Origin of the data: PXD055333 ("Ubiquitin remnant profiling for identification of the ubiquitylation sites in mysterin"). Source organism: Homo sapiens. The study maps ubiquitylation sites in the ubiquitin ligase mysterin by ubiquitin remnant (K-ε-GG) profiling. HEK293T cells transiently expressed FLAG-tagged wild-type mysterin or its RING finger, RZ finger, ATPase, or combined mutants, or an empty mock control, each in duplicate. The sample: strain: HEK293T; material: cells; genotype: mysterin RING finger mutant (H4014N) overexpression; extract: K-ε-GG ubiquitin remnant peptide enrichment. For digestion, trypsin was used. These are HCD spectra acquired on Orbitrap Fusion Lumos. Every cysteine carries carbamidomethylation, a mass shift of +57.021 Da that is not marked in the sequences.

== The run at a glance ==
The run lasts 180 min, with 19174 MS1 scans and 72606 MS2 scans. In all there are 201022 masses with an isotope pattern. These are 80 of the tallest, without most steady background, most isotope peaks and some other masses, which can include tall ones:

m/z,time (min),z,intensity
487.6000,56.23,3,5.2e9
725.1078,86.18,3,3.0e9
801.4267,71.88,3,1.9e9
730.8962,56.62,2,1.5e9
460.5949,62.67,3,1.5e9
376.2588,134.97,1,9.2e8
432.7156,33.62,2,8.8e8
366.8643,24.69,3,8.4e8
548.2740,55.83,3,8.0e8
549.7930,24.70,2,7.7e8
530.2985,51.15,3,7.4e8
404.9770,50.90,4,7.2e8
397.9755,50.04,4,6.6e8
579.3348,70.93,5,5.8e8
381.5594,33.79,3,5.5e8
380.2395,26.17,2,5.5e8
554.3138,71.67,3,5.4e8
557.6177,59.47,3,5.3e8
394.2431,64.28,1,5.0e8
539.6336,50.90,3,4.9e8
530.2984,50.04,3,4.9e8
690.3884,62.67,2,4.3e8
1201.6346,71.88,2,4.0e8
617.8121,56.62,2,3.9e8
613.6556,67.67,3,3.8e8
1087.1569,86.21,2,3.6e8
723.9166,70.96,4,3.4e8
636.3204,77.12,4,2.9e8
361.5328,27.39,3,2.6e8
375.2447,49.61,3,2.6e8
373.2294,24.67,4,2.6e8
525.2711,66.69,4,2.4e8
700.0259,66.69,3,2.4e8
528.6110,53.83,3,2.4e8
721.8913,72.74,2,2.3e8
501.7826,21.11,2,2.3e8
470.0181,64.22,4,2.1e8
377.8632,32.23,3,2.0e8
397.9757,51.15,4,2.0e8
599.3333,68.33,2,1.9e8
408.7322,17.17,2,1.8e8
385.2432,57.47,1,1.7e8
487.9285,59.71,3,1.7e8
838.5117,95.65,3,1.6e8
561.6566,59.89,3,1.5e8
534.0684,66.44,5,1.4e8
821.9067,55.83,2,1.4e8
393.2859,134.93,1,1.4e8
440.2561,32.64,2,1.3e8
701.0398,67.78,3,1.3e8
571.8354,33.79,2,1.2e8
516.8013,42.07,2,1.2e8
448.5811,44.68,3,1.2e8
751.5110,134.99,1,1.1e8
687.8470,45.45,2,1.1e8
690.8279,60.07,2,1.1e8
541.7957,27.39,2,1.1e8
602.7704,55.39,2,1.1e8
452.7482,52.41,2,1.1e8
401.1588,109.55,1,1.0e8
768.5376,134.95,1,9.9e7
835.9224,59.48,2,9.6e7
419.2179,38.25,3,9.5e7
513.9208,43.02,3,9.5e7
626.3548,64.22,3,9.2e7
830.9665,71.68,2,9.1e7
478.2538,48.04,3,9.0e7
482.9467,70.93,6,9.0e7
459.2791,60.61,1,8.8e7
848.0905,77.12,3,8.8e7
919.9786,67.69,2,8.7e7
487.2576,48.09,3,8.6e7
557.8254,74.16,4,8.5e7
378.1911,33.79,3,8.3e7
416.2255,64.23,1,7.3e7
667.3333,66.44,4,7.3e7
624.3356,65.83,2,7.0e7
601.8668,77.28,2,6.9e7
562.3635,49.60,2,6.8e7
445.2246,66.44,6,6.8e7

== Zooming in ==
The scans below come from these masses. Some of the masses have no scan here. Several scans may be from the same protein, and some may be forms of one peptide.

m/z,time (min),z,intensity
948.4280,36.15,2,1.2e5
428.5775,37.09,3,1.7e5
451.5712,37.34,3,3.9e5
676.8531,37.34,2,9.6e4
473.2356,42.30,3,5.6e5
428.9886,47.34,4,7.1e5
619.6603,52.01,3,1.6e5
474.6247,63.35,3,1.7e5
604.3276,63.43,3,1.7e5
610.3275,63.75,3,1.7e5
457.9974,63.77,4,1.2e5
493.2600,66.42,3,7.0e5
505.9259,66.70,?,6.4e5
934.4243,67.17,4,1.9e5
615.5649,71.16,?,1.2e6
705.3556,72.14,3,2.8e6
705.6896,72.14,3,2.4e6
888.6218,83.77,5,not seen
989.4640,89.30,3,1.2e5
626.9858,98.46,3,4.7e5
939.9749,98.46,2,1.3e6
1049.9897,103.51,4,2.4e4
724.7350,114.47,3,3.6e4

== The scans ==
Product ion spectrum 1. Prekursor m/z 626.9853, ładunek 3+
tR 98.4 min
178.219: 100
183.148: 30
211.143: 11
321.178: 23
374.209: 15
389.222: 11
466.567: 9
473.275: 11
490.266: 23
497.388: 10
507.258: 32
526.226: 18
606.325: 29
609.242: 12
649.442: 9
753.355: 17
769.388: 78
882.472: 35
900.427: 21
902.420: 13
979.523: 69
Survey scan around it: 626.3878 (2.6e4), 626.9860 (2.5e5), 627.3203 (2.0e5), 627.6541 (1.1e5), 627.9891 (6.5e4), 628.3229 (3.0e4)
What each peak is: 321.178 [y3 +SSK], 507.258 [y4 +W], 606.325 [y5 +V], 769.388 [y6 +Y], 882.472 [y7 +I], 979.523 [y8 +P], 490.266 [y8++], 526.226 [b4], 753.355 [b6 +IN], 900.427 [b7 +F], 183.148 [internal-PI-CO], 211.143 [internal-PI], 374.209 [internal-PIY], 473.275 [internal-PIYV]
Suggested sequence: YSQFINFPIYVWSSK
How sure: confident, 99%

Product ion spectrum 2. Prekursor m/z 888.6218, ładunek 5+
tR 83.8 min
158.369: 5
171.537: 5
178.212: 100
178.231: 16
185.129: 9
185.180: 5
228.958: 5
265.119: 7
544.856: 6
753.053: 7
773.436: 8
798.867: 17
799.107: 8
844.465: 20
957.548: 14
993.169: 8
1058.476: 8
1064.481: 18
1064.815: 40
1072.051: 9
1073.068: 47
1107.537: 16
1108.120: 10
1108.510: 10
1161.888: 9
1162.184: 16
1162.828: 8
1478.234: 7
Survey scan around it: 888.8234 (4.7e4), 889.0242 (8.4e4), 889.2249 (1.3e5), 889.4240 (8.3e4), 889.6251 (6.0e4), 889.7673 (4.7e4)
What each peak is: no assignments
Suggested sequence: no confident match

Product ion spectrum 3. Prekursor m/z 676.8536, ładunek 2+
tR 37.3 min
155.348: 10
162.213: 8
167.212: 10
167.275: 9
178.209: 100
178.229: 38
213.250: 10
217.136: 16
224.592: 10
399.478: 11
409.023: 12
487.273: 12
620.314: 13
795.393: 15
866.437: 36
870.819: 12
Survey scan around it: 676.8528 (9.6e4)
What each peak is: 795.393 [y7], 866.437 [y8 +A], 620.314 [y10++ +MK(+114.04)], 487.273 [b3 +IMK(+114.04)], 217.136 [a2]
Suggested sequence: IMK(+114.04)AQAYQTGK
How sure: fairly confident, 90%

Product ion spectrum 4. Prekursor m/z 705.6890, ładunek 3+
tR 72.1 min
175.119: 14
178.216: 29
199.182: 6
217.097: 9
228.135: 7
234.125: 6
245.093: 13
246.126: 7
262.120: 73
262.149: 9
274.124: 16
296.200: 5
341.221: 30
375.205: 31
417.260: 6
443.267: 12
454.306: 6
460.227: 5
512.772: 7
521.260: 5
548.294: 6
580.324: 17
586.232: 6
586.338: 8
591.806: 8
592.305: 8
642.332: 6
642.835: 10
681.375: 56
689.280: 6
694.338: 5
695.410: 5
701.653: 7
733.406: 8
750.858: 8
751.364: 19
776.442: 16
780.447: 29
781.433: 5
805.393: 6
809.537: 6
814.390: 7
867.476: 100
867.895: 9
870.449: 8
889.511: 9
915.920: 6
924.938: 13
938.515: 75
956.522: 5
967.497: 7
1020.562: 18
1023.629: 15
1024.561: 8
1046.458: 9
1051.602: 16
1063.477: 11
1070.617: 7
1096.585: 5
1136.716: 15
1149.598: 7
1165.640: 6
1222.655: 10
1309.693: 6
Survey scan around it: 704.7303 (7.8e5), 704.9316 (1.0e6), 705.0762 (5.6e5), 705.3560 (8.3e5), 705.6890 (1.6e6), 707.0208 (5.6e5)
What each peak is: 175.119 [y1 +R], 417.260 [y2 +K(+114.04)], 580.324 [y3 +Y], 681.375 [y4 +T], 780.447 [y5 +V], 867.476 [y6 +S], 938.515 [y7 +A], 1051.602 [y8 +L], 1165.640 [y9 +N], 1222.655 [y10 +G], 1309.693 [y11 +S], 870.449 [y15++], 262.120 [b2 +FN], 375.205 [b3 +L], 805.393 [b7], 1063.477 [b10 +SGN], 245.093 [b2-NH3], 1046.458 [b10-NH3], 234.125 [a2], 228.135 [internal-NL], 341.221 [internal-NLI]
Suggested sequence: FNLIDDSSGNLASVTYK(+114.04)R with an M+1 precursor
How sure: confident, 99%

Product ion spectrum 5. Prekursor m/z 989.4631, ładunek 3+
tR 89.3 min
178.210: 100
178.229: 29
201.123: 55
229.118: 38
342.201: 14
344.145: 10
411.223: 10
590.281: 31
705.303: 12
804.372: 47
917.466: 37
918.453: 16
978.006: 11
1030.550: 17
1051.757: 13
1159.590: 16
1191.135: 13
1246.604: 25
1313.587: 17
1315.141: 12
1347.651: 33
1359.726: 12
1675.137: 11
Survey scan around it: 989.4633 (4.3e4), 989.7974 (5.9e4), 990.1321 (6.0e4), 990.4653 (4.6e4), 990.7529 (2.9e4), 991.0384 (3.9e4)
What each peak is: 590.281 [y5], 705.303 [y6 +D], 804.372 [y7 +V], 917.466 [y8 +I], 1030.550 [y9 +L], 1159.590 [y10 +E], 1246.604 [y11 +S], 1347.651 [y12 +T], 229.118 [b2 +DL], 342.201 [b3 +L], 344.145 [y6-H2O++], 411.223 [b4-H2O], 201.123 [a2]
Suggested sequence: DLLSNEDAADDAFK(+114.04)TSELIVDGQEEK
How sure: fairly confident, 90%

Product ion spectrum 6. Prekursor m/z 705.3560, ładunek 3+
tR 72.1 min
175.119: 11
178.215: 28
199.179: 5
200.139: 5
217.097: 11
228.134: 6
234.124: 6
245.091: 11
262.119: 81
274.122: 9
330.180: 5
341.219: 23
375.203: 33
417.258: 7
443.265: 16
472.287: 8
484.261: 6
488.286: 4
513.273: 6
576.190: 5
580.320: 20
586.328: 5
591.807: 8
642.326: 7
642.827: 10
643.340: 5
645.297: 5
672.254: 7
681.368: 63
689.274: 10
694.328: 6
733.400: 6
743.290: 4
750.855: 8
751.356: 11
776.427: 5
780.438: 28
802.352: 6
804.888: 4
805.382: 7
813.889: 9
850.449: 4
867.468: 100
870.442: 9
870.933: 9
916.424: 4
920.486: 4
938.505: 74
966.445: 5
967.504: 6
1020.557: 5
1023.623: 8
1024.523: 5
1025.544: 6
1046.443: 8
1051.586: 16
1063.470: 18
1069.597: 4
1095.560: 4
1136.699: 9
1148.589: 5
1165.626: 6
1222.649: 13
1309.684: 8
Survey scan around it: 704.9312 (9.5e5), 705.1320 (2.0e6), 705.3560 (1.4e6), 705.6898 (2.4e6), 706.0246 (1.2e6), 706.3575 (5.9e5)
What each peak is: 175.119 [y1 +R], 417.258 [y2 +K(+114.04)], 580.320 [y3 +Y], 681.368 [y4 +T], 780.438 [y5 +V], 867.468 [y6 +S], 938.505 [y7 +A], 1051.586 [y8 +L], 1165.626 [y9 +N], 1222.649 [y10 +G], 1309.684 [y11 +S], 813.889 [y14++ +DDS], 870.442 [y15++ +I], 262.119 [b2 +FN], 375.203 [b3 +L], 488.286 [b4 +I], 805.382 [b7 +DDS], 1063.470 [b10 +SGN], 850.449 [y6-NH3], 920.486 [y7-H2O], 804.888 [y14-H2O++], 245.091 [b2-NH3], 1046.443 [b10-NH3], 234.124 [a2], 200.139 [internal-NL-CO], 228.134 [internal-NL], 341.219 [internal-NLI]
Suggested sequence: FNLIDDSSGNLASVTYK(+114.04)R
How sure: confident, 99%
Further peaks fit a co-eluting peptide: GLTEGLHGFHVHEFGDNTAGCTSAGPHFNPLSR (5+, m/z 704.73): 472.287 [y4], 586.328 [y5], 733.400 [y6], 1148.589 [b11]

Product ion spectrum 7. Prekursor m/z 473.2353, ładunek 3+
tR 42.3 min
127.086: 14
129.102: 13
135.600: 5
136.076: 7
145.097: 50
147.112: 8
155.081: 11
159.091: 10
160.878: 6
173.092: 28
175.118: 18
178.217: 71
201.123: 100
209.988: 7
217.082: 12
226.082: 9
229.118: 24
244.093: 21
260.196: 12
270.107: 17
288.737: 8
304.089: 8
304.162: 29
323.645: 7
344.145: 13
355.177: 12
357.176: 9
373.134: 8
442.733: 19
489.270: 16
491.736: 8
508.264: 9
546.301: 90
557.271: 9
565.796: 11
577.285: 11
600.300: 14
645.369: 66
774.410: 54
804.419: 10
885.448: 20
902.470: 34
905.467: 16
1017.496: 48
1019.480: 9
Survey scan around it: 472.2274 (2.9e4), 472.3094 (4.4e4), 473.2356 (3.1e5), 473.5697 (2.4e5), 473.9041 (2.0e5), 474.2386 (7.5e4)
What each peak is: 175.118 [y1 +R], 304.162 [y2 +E], 546.301 [y3 +K(+114.04)], 645.369 [y4 +V], 774.410 [y5 +E], 902.470 [y6 +Q], 1017.496 [y7 +D], 565.796 [y8++ +L], 173.092 [b2 +AT], 885.448 [y6-NH3], 442.733 [y6-H2O++], 155.081 [b2-H2O], 270.107 [b3-H2O], 145.097 [a2], 201.123 [internal-DL-CO], 217.082 [internal-TD], 229.118 [internal-DL], 244.093 [internal-DQ], 344.145 [internal-DLD], 357.176 [internal-LDQ], 373.134 [internal-DQE], 600.300 [internal-EVK(+114.04)E]
Suggested sequence: ATDLDQEVK(+114.04)ER
How sure: confident, 99%

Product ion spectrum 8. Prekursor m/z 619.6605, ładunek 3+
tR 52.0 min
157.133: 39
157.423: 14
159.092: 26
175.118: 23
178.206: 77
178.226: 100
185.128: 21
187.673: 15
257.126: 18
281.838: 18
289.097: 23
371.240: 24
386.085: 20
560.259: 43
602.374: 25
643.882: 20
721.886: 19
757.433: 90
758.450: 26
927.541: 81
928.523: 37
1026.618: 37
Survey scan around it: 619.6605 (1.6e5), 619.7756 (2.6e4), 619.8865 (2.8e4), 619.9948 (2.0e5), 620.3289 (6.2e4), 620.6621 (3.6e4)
What each peak is: 175.118 [y1 +R], 371.240 [y3 +PV], 757.433 [y6 +GSK(+114.04)], 927.541 [y8 +GL], 1026.618 [y9 +V], 721.886 [y13++], 185.128 [b2 +AL], 157.133 [a2], 257.126 [internal-QGA], 289.097 [internal-CQ]
Suggested sequence: ALTECQGAVGLGSK(+114.04)PVR
How sure: fairly confident, 90%

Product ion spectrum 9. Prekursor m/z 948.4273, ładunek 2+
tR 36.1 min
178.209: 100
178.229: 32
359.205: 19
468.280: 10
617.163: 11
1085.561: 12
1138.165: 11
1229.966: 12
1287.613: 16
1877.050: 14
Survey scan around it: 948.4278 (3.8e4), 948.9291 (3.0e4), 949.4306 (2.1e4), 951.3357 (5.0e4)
What each peak is: 359.205 [y3 +PSR], 1085.561 [y9], 1287.613 [y11 +SD]
Suggested sequence: SQTYESDGK(+114.04)NQANPSR
How sure: tentative, 60%

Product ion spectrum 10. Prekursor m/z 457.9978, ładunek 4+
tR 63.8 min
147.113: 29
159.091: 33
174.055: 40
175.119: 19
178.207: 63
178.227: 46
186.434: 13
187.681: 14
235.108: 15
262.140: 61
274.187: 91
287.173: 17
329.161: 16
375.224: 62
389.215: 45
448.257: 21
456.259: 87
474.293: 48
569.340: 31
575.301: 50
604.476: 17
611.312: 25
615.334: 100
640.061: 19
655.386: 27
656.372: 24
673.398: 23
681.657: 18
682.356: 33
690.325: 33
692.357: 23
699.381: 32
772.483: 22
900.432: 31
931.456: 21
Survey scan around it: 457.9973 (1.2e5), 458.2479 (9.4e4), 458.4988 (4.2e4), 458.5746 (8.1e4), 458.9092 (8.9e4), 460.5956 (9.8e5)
What each peak is: 175.119 [y1 +R], 274.187 [y2 +V], 389.215 [y3 +D], 575.301 [y4 +W], 690.325 [y5 +D], 931.456 [y7 +QL], 456.259 [b4], 569.340 [b5 +L], 656.372 [b6 +S], 159.091 [immonium W]
Suggested sequence: RLEGLSK(+114.04)QLDWDVR
How sure: confident, 99%

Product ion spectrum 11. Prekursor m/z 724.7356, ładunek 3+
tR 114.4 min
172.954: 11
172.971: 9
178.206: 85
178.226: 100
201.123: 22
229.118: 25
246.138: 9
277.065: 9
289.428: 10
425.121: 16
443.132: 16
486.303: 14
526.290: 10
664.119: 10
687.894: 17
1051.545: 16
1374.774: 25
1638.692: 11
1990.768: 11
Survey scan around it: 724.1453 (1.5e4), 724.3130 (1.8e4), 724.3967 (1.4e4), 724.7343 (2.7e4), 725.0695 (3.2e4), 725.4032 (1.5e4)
What each peak is: 1051.545 [y7], 526.290 [y7++], 1374.774 [y10 +PLL], 687.894 [y10++], 229.118 [b2 +DL], 201.123 [a2]
Suggested sequence: DLLDDILPLLYQETK(+114.04)IR
How sure: tentative, 60%

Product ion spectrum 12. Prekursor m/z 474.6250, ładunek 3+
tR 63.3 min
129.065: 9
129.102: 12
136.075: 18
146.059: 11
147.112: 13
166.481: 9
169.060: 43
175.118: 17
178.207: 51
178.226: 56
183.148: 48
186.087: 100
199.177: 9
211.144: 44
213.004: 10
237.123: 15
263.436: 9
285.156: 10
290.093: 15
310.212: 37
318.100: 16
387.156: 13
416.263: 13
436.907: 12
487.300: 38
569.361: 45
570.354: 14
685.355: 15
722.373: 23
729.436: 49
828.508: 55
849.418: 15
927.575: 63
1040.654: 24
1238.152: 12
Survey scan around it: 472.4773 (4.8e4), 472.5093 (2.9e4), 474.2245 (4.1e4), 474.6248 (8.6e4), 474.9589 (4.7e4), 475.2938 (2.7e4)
What each peak is: 175.118 [y1 +R], 416.263 [y3 +LQ], 487.300 [y4 +A], 729.436 [y5 +K(+114.04)], 828.508 [y6 +V], 927.575 [y7 +V], 1040.654 [y8 +L], 569.361 [y9++ +P], 186.087 [b2 +GQ], 285.156 [b3 +V], 169.060 [b2-NH3], 183.148 [internal-PL-CO], 211.144 [internal-PL], 310.212 [internal-VPL]
Suggested sequence: GQVPLVVK(+114.04)ALQR
How sure: confident, 99%

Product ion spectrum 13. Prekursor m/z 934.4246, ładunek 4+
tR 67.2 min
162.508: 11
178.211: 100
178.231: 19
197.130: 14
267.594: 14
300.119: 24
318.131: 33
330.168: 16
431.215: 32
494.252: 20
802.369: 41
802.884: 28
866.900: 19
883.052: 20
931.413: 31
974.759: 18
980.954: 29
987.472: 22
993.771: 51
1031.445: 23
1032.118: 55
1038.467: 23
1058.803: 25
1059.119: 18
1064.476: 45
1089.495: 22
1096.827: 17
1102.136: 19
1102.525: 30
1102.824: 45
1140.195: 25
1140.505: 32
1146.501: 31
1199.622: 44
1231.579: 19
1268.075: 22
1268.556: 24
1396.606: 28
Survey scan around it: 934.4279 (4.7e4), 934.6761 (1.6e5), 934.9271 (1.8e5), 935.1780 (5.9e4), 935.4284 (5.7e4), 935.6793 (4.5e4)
What each peak is: 494.252 [y8++], 1102.525 [y9 +D], 1231.579 [y10 +E], 802.369 [y14++], 866.900 [y15++ +E], 931.413 [y16++ +E], 980.954 [y17++ +V], 1038.467 [y18++ +D], 1146.501 [y20++ +DT], 1396.606 [y23++ +EEK(+114.04)], 1031.445 [y26+++ +DGQ], 1064.476 [y27+++ +V], 318.131 [b3 +TSE], 431.215 [b4 +L], 300.119 [b3-H2O], 330.168 [internal-SEL]
Suggested sequence: TSELIVDGQEEK(+114.04)DTDVEEGSEVEDERPAWNSK
How sure: fairly confident, 90%

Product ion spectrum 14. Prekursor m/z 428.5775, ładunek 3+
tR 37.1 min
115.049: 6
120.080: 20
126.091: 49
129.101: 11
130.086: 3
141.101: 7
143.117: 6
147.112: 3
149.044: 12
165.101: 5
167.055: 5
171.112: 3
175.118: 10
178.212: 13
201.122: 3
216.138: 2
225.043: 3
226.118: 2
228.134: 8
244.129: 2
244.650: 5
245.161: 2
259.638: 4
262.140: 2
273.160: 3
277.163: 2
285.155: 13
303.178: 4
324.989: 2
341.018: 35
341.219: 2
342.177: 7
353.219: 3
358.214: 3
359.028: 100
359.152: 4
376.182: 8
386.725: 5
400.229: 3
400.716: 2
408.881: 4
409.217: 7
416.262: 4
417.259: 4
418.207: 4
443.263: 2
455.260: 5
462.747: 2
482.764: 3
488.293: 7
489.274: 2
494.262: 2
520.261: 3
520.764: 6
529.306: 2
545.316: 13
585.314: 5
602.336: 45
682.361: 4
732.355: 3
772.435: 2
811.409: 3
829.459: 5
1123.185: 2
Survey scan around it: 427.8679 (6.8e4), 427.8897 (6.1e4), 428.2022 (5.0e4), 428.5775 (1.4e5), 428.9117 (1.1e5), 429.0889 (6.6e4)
What each peak is: 175.118 [y1 +R], 303.178 [y3 +GA], 216.138 [y4++ +K], 545.316 [y5 +N], 273.160 [y5++], 228.134 [b2 +VQ], 341.219 [b3 +I], 482.764 [b9-NH3++]
Suggested sequence: VQIQQAANKGAR
How sure: tentative, 60%

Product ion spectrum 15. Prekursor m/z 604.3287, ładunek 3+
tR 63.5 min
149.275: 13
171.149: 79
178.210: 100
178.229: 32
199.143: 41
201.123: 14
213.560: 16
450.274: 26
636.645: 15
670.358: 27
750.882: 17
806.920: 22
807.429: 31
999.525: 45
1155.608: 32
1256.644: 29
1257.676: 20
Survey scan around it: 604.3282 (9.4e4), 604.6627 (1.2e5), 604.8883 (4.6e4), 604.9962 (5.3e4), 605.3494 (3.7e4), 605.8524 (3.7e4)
What each peak is: 450.274 [y4], 670.358 [y6 +GY], 999.525 [y8 +SK(+114.04)], 1155.608 [y10 +GV], 1256.644 [y11 +T], 806.920 [y14++ +LDQ], 199.143 [b2 +VV], 171.149 [a2], 807.429 [y14++ M+1]
Suggested sequence: VVLDQTGVSK(+114.04)GYGFVK
How sure: fairly confident, 90%

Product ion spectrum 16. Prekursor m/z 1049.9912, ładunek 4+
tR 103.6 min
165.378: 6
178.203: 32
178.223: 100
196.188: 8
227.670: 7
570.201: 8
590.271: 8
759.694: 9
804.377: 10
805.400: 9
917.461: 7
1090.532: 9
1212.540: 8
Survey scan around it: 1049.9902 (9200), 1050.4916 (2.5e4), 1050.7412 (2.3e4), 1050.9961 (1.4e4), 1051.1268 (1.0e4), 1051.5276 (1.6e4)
What each peak is: 590.271 [y5], 804.377 [y7 +VD], 917.461 [y8 +I], 1090.532 [y19++], 1212.540 [y21++ +ED], 570.201 [b5-H2O]
Suggested sequence: ELDDDVTESVKDLLSNEDAADDAFK(+114.04)TSELIVDGQEEK
How sure: doubtful, 30%
Close rivals: ELDDDVTESVK(+114.04)DLLSNEDAADDAFKTSELIVDGQEEK [doubtful, 30%]

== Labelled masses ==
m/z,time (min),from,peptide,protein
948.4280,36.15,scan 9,SQTYESDGK(+114.04)NQANPSR (uncertain),"ADAM9, if the peptide is right"
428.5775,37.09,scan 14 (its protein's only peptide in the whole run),VQIQQAANKGAR (uncertain),"RGL1, if the peptide is right (rests on one peptide)"
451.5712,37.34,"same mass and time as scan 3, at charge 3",IMK(+114.04)AQAYQTGK,HSP90B1 (or a close relative)
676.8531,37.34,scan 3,IMK(+114.04)AQAYQTGK,HSP90B1 (or a close relative)
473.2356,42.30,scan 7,ATDLDQEVK(+114.04)ER,CAND2
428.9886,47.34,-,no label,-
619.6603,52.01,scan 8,ALTECQGAVGLGSK(+114.04)PVR,TRNAU1AP
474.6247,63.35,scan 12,GQVPLVVK(+114.04)ALQR,CAND2
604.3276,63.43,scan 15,VVLDQTGVSK(+114.04)GYGFVK,TRNAU1AP
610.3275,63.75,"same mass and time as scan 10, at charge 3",RLEGLSK(+114.04)QLDWDVR,CERS6
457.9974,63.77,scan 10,RLEGLSK(+114.04)QLDWDVR,CERS6
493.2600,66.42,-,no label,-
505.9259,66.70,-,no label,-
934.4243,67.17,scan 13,TSELIVDGQEEK(+114.04)DTDVEEGSEVEDERPAWNSK,SLC6A15
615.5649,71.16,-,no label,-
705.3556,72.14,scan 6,FNLIDDSSGNLASVTYK(+114.04)R,SLC6A15
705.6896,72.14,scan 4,FNLIDDSSGNLASVTYK(+114.04)R with an M+1 precursor,SLC6A15
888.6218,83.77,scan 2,no label,-
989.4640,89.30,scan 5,DLLSNEDAADDAFK(+114.04)TSELIVDGQEEK,SLC6A15
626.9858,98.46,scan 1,YSQFINFPIYVWSSK,HSP90B1
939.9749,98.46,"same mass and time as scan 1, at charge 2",YSQFINFPIYVWSSK,HSP90B1
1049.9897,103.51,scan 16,ELDDDVTESVKDLLSNEDAADDAFK(+114.04)TSELIVDGQEEK (only a guess),"SLC6A15, if the peptide is right"
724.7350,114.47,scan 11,DLLDDILPLLYQETK(+114.04)IR (uncertain),"CAND2, if the peptide is right"

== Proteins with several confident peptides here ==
- Scans 1 and 3: 2 peptides of Endoplasmin (HSP90B1, P14625). These scans cover residues 271-285 and 661-671 of its 803 residues. 1 of the peptides could also come from a close relative.
- Scans 4, 5, 6 and 13: 3 peptides of Sodium-dependent neutral amino acid transporter B(0)AT2 (SLC6A15, Q9H2J7). These scans cover residues 22-67 and 642-659 of its 730 residues. Scan 16 may belong here too.
- Scans 7 and 12: 2 peptides of Cullin-associated NEDD8-dissociated protein 2 (CAND2, O75155). These scans cover residues 432-443 and 580-590 of its 1236 residues. Scan 11 may belong here too.
- Scans 8 and 15: 2 peptides of tRNA selenocysteine 1-associated protein 1 (TRNAU1AP, Q9NX07). These scans cover residues 128-143 and 153-169 of its 287 residues.